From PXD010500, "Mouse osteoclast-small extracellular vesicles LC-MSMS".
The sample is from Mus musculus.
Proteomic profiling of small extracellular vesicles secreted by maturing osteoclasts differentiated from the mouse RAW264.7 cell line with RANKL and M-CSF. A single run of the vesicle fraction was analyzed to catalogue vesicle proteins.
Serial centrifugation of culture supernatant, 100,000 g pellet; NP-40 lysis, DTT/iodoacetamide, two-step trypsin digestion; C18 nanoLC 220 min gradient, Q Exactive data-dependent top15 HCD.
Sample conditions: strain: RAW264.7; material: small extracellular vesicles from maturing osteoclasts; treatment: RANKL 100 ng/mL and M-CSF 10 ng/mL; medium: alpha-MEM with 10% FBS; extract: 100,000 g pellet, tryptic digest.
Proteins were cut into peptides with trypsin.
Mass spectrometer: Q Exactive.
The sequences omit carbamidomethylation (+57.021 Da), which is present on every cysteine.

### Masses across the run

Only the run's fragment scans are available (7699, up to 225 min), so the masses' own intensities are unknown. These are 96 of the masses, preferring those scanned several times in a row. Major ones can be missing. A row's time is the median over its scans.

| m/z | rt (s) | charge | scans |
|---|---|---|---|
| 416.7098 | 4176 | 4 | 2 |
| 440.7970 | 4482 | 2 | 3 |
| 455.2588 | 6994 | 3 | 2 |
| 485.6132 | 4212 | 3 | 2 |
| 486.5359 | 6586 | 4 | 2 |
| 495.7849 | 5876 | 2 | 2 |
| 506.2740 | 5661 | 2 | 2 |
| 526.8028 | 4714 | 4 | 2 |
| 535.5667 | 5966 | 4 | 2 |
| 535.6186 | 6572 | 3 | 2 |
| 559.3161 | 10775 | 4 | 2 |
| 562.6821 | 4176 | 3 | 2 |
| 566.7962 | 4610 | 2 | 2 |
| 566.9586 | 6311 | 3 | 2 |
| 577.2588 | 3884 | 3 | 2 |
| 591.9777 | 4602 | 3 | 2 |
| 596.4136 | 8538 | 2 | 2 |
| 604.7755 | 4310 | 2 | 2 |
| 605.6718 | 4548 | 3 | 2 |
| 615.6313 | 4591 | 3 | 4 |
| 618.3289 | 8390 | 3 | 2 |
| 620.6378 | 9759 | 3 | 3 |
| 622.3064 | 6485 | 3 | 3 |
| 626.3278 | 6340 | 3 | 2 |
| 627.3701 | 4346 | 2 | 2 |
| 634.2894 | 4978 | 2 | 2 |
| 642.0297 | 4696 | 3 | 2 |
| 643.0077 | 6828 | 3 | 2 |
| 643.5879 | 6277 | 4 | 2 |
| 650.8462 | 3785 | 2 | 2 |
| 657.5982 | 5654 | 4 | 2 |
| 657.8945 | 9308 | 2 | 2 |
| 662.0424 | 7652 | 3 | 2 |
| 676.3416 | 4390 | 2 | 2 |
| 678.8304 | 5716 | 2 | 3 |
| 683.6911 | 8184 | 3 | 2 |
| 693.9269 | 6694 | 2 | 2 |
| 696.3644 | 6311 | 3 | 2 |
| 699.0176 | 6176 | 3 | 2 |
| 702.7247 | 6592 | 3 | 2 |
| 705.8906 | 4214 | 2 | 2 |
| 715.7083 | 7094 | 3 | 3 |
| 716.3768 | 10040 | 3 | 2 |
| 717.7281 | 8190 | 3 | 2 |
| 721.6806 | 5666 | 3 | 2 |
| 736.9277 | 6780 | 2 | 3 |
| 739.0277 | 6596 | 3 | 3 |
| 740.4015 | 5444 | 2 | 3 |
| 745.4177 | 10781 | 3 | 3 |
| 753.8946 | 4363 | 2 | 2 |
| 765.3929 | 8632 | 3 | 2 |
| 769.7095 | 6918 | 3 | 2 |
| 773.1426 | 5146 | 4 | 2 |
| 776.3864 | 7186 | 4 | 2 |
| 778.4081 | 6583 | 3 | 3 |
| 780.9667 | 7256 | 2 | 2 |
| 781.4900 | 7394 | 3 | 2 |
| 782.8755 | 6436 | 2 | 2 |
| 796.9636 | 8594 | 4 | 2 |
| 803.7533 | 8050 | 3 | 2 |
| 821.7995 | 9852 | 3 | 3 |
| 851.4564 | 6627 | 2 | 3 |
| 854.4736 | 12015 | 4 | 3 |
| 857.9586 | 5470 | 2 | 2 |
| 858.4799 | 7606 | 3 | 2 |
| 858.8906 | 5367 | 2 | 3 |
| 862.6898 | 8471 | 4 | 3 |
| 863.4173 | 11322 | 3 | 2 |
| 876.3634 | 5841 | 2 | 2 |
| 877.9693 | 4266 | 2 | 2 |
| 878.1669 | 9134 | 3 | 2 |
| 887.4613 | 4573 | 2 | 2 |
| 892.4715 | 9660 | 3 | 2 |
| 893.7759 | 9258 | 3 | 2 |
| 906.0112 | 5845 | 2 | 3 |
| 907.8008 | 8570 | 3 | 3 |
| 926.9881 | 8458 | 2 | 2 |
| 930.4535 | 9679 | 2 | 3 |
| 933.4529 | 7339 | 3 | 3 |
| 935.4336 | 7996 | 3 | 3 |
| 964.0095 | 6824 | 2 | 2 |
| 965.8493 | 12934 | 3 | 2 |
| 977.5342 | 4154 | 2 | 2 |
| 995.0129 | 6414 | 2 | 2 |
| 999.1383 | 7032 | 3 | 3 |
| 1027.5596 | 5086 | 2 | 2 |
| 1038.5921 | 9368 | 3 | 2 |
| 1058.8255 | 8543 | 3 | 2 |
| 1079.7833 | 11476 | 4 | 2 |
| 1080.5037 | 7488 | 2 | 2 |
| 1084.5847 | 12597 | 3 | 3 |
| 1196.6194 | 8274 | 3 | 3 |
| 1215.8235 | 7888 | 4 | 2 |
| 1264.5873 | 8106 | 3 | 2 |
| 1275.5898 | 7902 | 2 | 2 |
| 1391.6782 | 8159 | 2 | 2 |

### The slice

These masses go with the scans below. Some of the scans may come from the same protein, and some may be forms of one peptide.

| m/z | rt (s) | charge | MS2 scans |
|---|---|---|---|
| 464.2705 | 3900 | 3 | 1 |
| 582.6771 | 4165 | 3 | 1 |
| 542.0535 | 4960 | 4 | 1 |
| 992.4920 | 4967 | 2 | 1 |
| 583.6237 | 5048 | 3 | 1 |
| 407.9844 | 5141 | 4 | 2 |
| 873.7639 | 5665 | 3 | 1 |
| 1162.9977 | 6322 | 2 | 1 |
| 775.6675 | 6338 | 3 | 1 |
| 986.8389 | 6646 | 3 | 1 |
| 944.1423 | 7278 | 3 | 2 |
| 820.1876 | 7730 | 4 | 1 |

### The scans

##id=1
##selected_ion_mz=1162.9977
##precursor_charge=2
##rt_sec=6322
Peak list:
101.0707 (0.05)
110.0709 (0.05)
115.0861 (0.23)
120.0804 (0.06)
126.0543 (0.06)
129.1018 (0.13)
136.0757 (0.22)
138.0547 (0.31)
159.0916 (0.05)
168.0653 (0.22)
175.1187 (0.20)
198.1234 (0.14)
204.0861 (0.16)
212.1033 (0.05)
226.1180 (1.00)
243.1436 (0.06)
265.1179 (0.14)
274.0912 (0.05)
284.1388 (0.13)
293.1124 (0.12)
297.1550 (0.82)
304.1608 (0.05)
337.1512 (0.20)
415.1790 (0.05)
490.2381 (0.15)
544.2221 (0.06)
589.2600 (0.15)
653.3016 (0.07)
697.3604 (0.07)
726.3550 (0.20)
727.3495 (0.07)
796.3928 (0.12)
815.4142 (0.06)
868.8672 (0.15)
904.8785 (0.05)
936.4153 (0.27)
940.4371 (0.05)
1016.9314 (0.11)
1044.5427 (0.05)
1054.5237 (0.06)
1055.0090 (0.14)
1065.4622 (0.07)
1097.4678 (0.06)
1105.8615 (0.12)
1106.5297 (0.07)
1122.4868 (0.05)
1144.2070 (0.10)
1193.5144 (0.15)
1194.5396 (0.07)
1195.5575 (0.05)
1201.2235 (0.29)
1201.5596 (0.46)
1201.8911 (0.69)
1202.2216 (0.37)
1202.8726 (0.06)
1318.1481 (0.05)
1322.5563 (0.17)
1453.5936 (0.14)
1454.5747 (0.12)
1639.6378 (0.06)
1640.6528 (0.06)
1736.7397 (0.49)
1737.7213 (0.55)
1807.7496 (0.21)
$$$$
Candidate sequences: {"YEPQAPWMEQEGPEYWER": "99%"}
Protein: H-2 class I histocompatibility antigen, L-D alpha chain (H2-L, P01897)
Assigned peaks:
  101.0707 immonium Q
  136.0757 immonium Y
  159.0916 immonium W
  175.1187 y1
  265.1179 a2
  293.1124 b2
  297.1550 int PQA
  304.1608 y2
  415.1790 int PWM
  490.2381 y3
  544.2221 int PWME
  589.2600 b5
  653.3016 y4
  868.8672 y13(2+)
  936.4153 y7
  1016.9314 y16(2+)
  1065.4622 y8
  1193.5144 y9
  1322.5563 y10
  1453.5936 y11
  1736.7397 y13
  1807.7496 y14

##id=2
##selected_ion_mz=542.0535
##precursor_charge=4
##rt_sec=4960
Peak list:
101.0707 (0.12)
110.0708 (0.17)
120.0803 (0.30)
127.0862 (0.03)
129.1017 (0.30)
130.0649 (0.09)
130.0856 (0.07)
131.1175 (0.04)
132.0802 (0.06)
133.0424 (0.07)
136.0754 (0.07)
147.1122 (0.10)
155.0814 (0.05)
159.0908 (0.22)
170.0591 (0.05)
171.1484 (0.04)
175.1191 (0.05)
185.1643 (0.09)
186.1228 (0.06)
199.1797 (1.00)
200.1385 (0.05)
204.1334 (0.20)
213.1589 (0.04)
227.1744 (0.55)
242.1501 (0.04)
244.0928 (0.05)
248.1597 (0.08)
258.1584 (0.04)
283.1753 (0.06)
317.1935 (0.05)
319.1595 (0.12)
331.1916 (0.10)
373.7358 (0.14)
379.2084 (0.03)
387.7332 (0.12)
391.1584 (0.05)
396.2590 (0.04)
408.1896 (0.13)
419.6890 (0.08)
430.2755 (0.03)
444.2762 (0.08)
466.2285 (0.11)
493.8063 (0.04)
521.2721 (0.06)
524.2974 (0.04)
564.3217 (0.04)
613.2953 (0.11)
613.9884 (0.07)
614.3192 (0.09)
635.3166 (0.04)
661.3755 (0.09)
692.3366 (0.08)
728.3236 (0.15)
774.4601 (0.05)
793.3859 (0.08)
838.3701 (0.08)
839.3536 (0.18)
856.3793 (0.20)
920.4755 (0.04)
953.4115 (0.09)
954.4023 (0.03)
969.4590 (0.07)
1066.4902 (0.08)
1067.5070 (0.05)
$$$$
Candidate sequences: {"LLVPGKIQHILCTGNLCTK": "99%"}
Protein: Vacuolar protein sorting-associated protein 29 (Vps29, Q9QZ88)
Assigned peaks:
  101.0707 immonium Q
  110.0708 immonium H
  129.1017 y1-H2O
  130.0856 y1-NH3
  133.0424 immonium C(cam)
  147.1122 y1
  199.1797 a2
  227.1744 b2
  248.1597 y2
  283.1753 int PGK
  379.2084 int IQH
  391.1584 y3-NH3
  396.2590 int PGKI
  408.1896 y3
  493.8063 b9(2+)
  521.2721 y4
  613.9884 y16(3+)
  614.3192 y16(3+)+i
  635.3166 y5
  661.3755 int PGKIQH
  692.3366 y6
  793.3859 y7
  920.4755 y16(2+)
  953.4115 y8
  1066.4902 y9

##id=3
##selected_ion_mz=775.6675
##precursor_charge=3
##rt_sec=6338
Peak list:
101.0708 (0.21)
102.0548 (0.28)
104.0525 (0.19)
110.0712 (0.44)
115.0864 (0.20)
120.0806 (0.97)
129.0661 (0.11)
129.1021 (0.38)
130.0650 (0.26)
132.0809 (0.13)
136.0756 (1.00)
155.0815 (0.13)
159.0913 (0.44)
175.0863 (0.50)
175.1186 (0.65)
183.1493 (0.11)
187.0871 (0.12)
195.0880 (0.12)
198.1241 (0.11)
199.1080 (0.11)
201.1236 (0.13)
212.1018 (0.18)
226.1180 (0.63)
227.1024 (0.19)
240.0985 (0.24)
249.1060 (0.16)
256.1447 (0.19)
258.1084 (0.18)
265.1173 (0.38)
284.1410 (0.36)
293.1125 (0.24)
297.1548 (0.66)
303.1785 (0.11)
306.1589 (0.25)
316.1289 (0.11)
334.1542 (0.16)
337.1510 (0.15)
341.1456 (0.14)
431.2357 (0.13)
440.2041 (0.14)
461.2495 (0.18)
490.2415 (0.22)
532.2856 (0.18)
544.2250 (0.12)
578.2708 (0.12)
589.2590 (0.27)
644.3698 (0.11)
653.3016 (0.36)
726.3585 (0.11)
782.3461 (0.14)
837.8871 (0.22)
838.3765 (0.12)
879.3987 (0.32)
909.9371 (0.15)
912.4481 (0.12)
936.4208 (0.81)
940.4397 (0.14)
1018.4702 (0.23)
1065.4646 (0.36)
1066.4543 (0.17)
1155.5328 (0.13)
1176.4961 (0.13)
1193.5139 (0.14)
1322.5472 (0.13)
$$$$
Same neutral mass as scan 1, at another charge and at about the same time. The peaks in common include that scan's b5, y1, y3, y4, y7, y8, y9 and y10.
Candidate sequences: {"YEPQAPWMEQEGPEYWER": "99%"}
Protein: H-2 class I histocompatibility antigen, L-D alpha chain (H2-L, P01897)
Assigned peaks:
  101.0708 immonium Q
  102.0548 immonium E
  104.0525 immonium M
  136.0756 immonium Y
  159.0913 immonium W
  175.1186 y1
  265.1173 a2
  293.1125 b2
  297.1548 int PQA
  440.2041 y6(2+)
  490.2415 y3
  544.2250 int PWME
  589.2590 b5
  653.3016 y4
  782.3461 y5
  879.3987 y6
  936.4208 y7
  1065.4646 y8
  1176.4961 y9-NH3
  1193.5139 y9
  1322.5472 y10

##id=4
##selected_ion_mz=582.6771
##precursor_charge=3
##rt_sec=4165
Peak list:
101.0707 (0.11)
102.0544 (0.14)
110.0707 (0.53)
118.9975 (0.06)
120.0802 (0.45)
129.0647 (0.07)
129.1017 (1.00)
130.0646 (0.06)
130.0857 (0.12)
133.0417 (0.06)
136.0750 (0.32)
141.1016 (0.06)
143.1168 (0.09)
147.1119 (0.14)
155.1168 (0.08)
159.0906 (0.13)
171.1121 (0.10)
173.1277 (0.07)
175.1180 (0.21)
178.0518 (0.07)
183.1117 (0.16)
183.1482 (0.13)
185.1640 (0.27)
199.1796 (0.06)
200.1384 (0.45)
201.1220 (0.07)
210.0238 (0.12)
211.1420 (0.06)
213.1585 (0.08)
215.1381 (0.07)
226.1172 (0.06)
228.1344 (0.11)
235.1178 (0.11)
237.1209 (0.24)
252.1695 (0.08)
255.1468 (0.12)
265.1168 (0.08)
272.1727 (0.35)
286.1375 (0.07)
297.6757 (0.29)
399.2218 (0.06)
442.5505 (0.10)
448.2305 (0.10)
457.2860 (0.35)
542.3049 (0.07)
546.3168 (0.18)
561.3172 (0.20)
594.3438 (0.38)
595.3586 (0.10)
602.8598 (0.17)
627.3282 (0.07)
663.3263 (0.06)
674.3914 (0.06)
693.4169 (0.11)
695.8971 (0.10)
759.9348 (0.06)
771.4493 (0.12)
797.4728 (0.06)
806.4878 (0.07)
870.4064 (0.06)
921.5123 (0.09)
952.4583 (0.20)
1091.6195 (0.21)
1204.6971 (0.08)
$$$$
Candidate sequences: {"NLKWIGLDLVHGKPR": "99%"}
Protein: T-complex protein 1 subunit alpha (Tcp1, P11983)
Assigned peaks:
  110.0707 immonium H
  143.1168 int IG-CO
  159.0906 immonium W
  171.1121 int IG
  175.1180 y1
  185.1640 int LV-CO
  200.1384 a2
  213.1585 int LV
  228.1344 b2
  255.1468 y2-NH3
  272.1727 y2
  286.1375 int GLD
  297.6757 y5(2+)
  399.2218 int IGLD
  457.2860 y4
  542.3049 b4
  546.3168 y10(2+)
  594.3438 y5
  602.8598 y11(2+)
  693.4169 y6
  695.8971 y12(2+)
  759.9348 y13(2+)
  806.4878 y7
  921.5123 y8
  1091.6195 y10
  1204.6971 y11

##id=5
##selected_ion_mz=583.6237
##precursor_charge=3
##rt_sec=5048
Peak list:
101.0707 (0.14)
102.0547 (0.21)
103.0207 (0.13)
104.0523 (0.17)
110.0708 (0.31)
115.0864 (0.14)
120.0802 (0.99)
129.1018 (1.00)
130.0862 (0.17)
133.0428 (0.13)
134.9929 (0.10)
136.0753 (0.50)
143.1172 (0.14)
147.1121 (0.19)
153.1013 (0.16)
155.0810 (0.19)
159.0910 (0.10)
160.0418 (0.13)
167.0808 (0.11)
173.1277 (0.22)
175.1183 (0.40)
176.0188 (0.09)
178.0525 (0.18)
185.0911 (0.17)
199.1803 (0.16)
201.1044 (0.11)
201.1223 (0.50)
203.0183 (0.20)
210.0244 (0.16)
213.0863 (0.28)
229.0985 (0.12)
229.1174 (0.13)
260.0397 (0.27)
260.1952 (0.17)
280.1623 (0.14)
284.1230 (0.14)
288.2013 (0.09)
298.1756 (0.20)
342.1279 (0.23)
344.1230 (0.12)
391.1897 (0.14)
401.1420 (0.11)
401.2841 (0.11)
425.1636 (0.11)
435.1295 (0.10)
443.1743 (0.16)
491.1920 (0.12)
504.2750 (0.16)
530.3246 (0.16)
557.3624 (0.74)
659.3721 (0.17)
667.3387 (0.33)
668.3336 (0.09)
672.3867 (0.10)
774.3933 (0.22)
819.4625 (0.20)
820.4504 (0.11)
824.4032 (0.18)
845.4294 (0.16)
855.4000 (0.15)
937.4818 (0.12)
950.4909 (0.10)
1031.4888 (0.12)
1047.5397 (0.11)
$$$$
Candidate sequences: {"MKPDETPMFDPSLLK": "99%"}
Protein: Glucosamine 6-phosphate N-acetyltransferase (Gnpnat1, Q9JK38)
Assigned peaks:
  102.0547 immonium E
  104.0523 immonium M
  120.0802 immonium F
  129.1018 y1-H2O
  130.0862 y1-NH3
  147.1121 y1
  260.1952 y2
  280.1623 int PSL-H2O
  298.1756 int PSL
  342.1279 int PDE
  443.1743 int PDET
  491.1920 int PMFD
  557.3624 y5
  672.3867 y6
  819.4625 y7
  950.4909 y8
  1047.5397 y9

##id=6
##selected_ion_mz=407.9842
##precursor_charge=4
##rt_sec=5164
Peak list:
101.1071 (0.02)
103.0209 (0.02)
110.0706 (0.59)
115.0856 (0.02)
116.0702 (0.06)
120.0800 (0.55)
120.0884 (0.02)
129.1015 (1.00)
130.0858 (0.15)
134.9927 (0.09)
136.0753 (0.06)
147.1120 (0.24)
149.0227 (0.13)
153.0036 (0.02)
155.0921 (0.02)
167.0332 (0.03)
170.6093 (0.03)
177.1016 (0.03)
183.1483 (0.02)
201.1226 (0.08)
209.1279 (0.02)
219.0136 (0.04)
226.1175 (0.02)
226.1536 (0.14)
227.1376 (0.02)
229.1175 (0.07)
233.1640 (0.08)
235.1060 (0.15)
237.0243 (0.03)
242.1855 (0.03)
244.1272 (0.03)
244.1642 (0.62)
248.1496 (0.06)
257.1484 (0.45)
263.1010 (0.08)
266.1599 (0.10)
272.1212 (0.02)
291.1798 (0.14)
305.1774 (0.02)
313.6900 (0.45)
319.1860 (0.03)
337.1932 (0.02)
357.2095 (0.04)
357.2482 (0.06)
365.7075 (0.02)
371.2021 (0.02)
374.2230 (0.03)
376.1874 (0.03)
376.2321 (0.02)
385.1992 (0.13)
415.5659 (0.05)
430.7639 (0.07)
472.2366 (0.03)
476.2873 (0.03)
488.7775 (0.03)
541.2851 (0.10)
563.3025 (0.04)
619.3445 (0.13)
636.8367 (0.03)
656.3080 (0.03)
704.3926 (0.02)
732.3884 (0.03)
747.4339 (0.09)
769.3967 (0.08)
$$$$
Candidate sequences: {"HKAGFLDLKDFLPK": "99%"}
Protein: Talin-1 (Tln1, P26039)
Assigned peaks:
  101.1071 immonium K
  110.0706 immonium H
  120.0800 immonium F
  129.1015 y1-H2O
  130.0858 y1-NH3
  147.1120 y1
  201.1226 int LD-CO
  226.1536 y2-H2O
  227.1376 y2-NH3
  229.1175 int LD
  235.1060 int DF-CO
  242.1855 int LK
  244.1272 int KD
  244.1642 y2
  248.1496 b2-H2O
  263.1010 int DF
  266.1599 b2
  319.1860 b3-H2O
  337.1932 b3
  357.2095 int DLK
  357.2482 y3
  365.7075 y6-NH3(2+)
  374.2230 y6(2+)
  376.1874 int FLD
  385.1992 b7(2+)
  430.7639 y7(2+)
  472.2366 int DLKD
  541.2851 b5
  563.3025 b10(2+)
  619.3445 y5
  636.8367 b11(2+)
  747.4339 y6
  769.3967 b7

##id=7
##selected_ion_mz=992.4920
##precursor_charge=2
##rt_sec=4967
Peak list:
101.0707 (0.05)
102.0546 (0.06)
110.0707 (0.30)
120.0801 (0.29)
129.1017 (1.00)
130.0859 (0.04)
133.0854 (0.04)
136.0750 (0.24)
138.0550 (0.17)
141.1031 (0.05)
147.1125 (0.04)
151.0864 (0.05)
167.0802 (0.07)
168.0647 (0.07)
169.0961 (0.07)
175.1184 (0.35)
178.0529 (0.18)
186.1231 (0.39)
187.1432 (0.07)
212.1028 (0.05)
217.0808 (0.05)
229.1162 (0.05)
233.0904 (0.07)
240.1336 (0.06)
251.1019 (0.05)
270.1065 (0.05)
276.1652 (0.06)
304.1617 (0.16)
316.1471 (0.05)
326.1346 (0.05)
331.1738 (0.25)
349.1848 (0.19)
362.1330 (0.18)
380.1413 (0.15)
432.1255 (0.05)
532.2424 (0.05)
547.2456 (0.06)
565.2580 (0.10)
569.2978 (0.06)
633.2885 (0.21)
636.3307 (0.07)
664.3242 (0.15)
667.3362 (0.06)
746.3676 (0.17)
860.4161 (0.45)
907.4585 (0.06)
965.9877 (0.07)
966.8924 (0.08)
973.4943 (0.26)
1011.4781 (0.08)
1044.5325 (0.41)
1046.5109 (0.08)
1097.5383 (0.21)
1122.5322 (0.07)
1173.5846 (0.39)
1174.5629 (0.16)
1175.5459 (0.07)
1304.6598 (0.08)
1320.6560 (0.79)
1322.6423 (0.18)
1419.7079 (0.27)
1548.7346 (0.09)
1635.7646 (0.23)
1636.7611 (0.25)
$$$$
Candidate sequences: {"GKYSEVFEAINITNNER": "99%"}
Protein: Casein kinase II subunit alpha' (Csnk2a2, O54833)
Assigned peaks:
  102.0546 immonium E
  120.0801 immonium F
  136.0750 immonium Y
  169.0961 b2-NH3
  175.1184 y1
  186.1231 b2
  217.0808 int SE
  229.1162 int EV
  233.0904 int YS-H2O
  251.1019 int YS
  304.1617 y2
  316.1471 int SEV
  331.1738 b3-H2O
  349.1848 b3
  362.1330 int YSE-H2O
  380.1413 int YSE
  532.2424 y4
  547.2456 b5-H2O
  565.2580 b5
  633.2885 y5
  636.3307 a6
  664.3242 b6
  667.3362 b12-H2O(2+)
  746.3676 y6
  860.4161 y7
  973.4943 y8
  1011.4781 b9
  1044.5325 y9
  1173.5846 y10
  1320.6560 y11
  1419.7079 y12
  1548.7346 y13
  1635.7646 y14
  1636.7611 y14+i

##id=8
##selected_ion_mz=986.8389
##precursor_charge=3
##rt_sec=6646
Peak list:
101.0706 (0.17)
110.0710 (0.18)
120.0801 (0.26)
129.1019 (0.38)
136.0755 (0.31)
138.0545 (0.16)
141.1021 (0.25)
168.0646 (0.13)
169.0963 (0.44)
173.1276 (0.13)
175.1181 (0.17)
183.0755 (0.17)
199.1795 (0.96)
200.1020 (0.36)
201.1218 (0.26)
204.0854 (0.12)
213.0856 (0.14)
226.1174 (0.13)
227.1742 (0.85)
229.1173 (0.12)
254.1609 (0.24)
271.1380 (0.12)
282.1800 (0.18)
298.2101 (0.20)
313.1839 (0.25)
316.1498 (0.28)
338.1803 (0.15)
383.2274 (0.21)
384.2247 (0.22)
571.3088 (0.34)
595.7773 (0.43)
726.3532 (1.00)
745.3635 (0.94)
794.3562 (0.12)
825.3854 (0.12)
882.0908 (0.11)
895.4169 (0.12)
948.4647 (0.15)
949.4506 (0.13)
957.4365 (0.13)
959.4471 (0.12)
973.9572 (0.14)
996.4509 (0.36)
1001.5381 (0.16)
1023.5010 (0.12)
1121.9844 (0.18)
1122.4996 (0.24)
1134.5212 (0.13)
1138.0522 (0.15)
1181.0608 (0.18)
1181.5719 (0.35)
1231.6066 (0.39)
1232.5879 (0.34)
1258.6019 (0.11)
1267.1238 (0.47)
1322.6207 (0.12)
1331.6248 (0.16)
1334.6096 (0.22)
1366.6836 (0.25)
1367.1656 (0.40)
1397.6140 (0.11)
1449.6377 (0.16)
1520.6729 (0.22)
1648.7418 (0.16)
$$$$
Candidate sequences: {"ILAQATSDLVNAIKADAEGESDLENSRK": "90%"}
Protein: Talin-1 (Tln1, P26039)
Assigned peaks:
  101.0706 immonium Q
  129.1019 y1-H2O
  199.1795 a2
  227.1742 b2
  271.1380 int AQA
  298.2101 b3
  313.1839 int LAQ
  316.1498 int SDL
  384.2247 int LAQA
  948.4647 y8
  973.9572 y18(2+)
  1023.5010 y19(2+)
  1134.5212 y10
  1181.0608 y22(2+)
  1181.5719 y22(2+)+i
  1231.6066 y23(2+)
  1258.6019 y24-NH3(2+)
  1267.1238 y24(2+)
  1322.6207 y25-NH3(2+)
  1334.6096 y12
  1366.6836 y26(2+)
  1449.6377 y13
  1520.6729 y14
  1648.7418 y15

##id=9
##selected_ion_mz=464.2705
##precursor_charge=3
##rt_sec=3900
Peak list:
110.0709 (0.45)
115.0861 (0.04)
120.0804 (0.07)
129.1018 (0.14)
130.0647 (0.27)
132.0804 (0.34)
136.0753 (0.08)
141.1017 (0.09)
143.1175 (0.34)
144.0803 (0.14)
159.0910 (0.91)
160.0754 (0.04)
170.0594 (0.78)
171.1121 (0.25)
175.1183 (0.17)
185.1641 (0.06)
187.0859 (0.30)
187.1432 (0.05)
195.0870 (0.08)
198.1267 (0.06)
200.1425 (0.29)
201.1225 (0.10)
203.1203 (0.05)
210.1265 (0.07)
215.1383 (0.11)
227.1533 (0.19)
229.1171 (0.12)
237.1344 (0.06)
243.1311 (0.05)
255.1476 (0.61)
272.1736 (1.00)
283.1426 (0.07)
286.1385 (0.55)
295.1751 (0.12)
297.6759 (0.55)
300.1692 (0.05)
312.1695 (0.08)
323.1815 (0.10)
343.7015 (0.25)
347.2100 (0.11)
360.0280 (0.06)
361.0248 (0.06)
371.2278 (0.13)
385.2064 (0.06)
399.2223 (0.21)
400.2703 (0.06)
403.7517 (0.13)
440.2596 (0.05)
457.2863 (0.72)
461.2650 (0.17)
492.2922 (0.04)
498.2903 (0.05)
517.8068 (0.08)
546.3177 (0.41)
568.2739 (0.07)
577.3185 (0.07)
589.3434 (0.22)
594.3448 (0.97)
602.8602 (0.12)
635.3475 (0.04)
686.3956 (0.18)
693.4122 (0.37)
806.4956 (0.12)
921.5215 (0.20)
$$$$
Compared with scan 4, the neutral mass is about 355.22 Da lighter. Recurring here: scan 4's y4, y5, y5(2+), y6, y7, y8, y10(2+) and y11(2+).
Candidate sequences: {"WIGLDLVHGKPR": "99%"}
Protein: T-complex protein 1 subunit alpha (Tcp1, P11983)
Assigned peaks:
  110.0709 immonium H
  143.1175 int IG-CO
  159.0910 immonium W
  171.1121 int IG
  175.1183 y1
  195.0870 int HG
  201.1225 int LD-CO
  229.1171 int LD
  237.1344 int VH
  255.1476 y2-NH3
  272.1736 y2
  286.1385 int GLD
  297.6759 y5(2+)
  300.1692 b2
  323.1815 int HGK
  347.2100 y6(2+)
  399.2223 int IGLD
  403.7517 y7(2+)
  440.2596 y4-NH3
  457.2863 y4
  461.2650 y8(2+)
  517.8068 y9(2+)
  546.3177 y10(2+)
  577.3185 y5-NH3
  594.3448 y5
  602.8602 y11(2+)
  693.4122 y6
  806.4956 y7
  921.5215 y8

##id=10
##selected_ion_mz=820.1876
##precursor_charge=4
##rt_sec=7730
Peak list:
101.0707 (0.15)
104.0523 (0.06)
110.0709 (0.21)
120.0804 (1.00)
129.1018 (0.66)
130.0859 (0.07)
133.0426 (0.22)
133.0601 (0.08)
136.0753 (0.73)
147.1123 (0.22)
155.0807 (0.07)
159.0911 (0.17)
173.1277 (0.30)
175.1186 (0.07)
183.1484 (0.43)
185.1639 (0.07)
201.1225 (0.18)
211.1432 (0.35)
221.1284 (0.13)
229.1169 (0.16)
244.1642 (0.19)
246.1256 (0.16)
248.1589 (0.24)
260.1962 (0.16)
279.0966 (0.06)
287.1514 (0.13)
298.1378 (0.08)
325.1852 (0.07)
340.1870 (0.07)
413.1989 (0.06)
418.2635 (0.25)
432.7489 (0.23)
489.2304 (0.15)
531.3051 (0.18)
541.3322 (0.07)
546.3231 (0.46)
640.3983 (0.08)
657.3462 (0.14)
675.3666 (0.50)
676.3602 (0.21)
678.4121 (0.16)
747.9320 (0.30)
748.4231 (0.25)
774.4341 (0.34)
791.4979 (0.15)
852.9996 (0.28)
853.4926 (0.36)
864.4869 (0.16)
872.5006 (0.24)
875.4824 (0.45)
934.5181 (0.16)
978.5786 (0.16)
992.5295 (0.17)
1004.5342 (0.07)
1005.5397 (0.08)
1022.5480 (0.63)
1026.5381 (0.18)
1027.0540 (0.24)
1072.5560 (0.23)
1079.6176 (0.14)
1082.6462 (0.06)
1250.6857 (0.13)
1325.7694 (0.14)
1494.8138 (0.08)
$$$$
Candidate sequences: {"KLVAEVSLKNPLSDPLYDCIFTVEGAGLTK": "99%"}
Protein: Protein-glutamine gamma-glutamyltransferase 2 (Tgm2, P21981)
Assigned peaks:
  120.0804 immonium F
  129.1018 y1-H2O
  130.0859 y1-NH3
  133.0426 immonium C(cam)
  136.0753 immonium Y
  147.1123 y1
  183.1484 int PL-CO
  201.1225 y4-NH3(2+)
  211.1432 int PL
  229.1169 int EV
  248.1589 y2
  279.0966 int YD
  325.1852 int NPL
  413.1989 int PLSD
  418.2635 y4
  489.2304 int DPLY
  531.3051 b15(3+)
  541.3322 b5
  546.3231 y6
  640.3983 b6
  657.3462 y7-H2O
  675.3666 y7
  747.9320 b14(2+)
  774.4341 y8
  852.9996 b16(2+)
  875.4824 y9
  934.5181 b17(2+)
  1004.5342 y10-H2O
  1005.5397 y10-H2O+i
  1022.5480 y10
  1082.6462 b10

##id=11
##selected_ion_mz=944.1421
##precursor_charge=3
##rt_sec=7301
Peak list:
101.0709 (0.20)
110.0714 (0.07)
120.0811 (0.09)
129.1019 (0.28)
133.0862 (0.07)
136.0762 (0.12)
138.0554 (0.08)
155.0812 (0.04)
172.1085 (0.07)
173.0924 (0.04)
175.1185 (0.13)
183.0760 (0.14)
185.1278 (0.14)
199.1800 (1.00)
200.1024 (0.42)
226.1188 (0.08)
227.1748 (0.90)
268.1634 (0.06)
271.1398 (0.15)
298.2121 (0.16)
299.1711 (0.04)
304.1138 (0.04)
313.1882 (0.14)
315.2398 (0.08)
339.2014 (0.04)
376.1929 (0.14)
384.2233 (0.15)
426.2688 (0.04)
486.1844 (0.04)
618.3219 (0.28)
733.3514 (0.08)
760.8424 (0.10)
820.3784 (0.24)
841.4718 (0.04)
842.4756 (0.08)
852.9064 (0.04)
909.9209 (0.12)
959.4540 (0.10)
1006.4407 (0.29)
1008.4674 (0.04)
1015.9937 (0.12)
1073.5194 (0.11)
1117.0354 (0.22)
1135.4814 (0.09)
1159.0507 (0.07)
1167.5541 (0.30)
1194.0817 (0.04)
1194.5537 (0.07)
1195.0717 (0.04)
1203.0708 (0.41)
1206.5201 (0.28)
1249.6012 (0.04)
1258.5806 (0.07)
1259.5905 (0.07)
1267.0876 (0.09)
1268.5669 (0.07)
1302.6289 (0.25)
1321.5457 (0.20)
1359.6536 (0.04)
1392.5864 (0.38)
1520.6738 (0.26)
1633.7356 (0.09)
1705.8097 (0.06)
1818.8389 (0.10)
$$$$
Against scan 8, this peptide measures about 128.09 Da lighter. Recurring here: that scan's b2 and b3. Moved by the same mass: that scan's y8 to 820.3784 (y7 here), y10 to 1006.4407 (y9 here), y12 to 1206.5201 (y11 here), y13 to 1321.5457 (y12 here), y14 to 1392.5864 (y13 here).
Candidate sequences: {"ILAQATSDLVNAIKADAEGESDLENSR": "99%"}
Protein: Talin-1 (Tln1, P26039)
Assigned peaks:
  101.0709 immonium Q
  155.0812 int AT-H2O
  172.1085 int AQ-CO
  173.0924 int AT
  175.1185 y1
  185.1278 int LA
  199.1800 a2
  200.1024 int AQ
  227.1748 b2
  271.1398 int AQA
  298.2121 b3
  299.1711 int NAI
  304.1138 int TSD
  313.1882 int LAQ
  376.1929 y3
  384.2233 int LAQA
  426.2688 b4
  618.3219 y5
  733.3514 y6
  760.8424 y14(2+)
  820.3784 y7
  852.9064 y16(2+)
  909.9209 y17(2+)
  959.4540 y18(2+)
  1006.4407 y9
  1015.9937 y19(2+)
  1073.5194 y20(2+)
  1117.0354 y21(2+)
  1135.4814 y10
  1159.0507 y22-NH3(2+)
  1167.5541 y22(2+)
  1194.0817 y23-H2O(2+)
  1194.5537 y23-NH3(2+)
  1203.0708 y23(2+)
  1206.5201 y11
  1258.5806 y24-NH3(2+)
  1267.0876 y24(2+)
  1302.6289 y25(2+)
  1321.5457 y12
  1392.5864 y13
  1520.6738 y14
  1818.8389 y17

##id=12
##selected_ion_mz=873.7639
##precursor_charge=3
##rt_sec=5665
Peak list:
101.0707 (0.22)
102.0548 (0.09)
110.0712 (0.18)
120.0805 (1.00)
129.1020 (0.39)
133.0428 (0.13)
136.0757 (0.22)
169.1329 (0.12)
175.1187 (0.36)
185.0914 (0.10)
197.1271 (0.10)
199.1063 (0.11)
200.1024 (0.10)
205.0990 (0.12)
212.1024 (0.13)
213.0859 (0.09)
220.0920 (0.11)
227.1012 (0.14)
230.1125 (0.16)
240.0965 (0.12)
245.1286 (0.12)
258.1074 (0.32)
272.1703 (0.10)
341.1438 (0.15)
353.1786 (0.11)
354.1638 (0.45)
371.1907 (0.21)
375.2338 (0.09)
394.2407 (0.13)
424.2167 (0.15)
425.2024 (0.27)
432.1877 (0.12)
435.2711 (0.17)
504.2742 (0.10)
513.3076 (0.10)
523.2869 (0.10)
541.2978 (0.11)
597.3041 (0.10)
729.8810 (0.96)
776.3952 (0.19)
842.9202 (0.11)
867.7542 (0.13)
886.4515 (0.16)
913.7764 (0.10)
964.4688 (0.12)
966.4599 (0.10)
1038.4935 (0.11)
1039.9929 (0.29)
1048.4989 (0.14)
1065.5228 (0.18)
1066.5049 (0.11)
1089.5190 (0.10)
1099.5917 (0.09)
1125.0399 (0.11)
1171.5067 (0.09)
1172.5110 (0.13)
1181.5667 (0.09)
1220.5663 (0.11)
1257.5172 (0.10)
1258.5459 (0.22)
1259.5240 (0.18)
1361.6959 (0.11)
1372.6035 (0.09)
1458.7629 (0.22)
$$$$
Candidate sequences: {"QELAVFCSPEPPAKTSTPEDFIR": "99%"}
Protein: Talin-1 (Tln1, P26039)
Assigned peaks:
  101.0707 a1
  102.0548 immonium E
  120.0805 immonium F
  133.0428 immonium C(cam)
  175.1187 y1
  185.0914 int SP
  199.1063 int TP
  227.1012 int PE
  230.1125 a2
  240.0965 b2-H2O
  258.1074 b2
  353.1786 b3-H2O
  354.1638 b3-NH3
  371.1907 b3
  394.2407 int PPAK
  424.2167 b4-H2O
  425.2024 b4-NH3
  435.2711 y3
  523.2869 b5-H2O
  541.2978 b5
  597.3041 y10(2+)
  729.8810 y13(2+)
  776.3952 y6
  842.9202 y15(2+)
  867.7542 prec-H2O(3+)
  886.4515 y16(2+)
  964.4688 y8
  966.4599 y17(2+)
  1039.9929 y18(2+)
  1048.4989 y9-NH3
  1065.5228 y9
  1089.5190 y19(2+)
  1125.0399 y20(2+)
  1361.6959 y12
  1458.7629 y13

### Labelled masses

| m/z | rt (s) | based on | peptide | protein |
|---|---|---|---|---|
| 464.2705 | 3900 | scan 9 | WIGLDLVHGKPR | Tcp1 |
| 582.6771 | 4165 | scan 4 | NLKWIGLDLVHGKPR | Tcp1 |
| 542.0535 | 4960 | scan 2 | LLVPGKIQHILCTGNLCTK | Vps29 |
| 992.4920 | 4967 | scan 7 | GKYSEVFEAINITNNER | Csnk2a2 |
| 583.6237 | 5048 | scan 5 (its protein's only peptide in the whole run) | MKPDETPMFDPSLLK | Gnpnat1 (rests on one peptide) |
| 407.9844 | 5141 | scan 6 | HKAGFLDLKDFLPK | Tln1 |
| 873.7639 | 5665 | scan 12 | QELAVFCSPEPPAKTSTPEDFIR | Tln1 |
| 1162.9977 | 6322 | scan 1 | YEPQAPWMEQEGPEYWER | H2-L |
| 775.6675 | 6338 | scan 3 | YEPQAPWMEQEGPEYWER | H2-L |
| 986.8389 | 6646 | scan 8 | ILAQATSDLVNAIKADAEGESDLENSRK | Tln1 |
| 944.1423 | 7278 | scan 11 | ILAQATSDLVNAIKADAEGESDLENSR | Tln1 |
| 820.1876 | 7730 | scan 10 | KLVAEVSLKNPLSDPLYDCIFTVEGAGLTK | Tgm2 |

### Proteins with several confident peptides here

- Scans 4 and 9: 2 peptides of T-complex protein 1 subunit alpha (Tcp1, P11983). These scans cover residues 482-496 of its 556 residues.
- Scans 6, 8, 11 and 12: 4 peptides of Talin-1 (Tln1, P26039). These scans cover residues 255-268, 828-855 and 2155-2177 of its 2541 residues.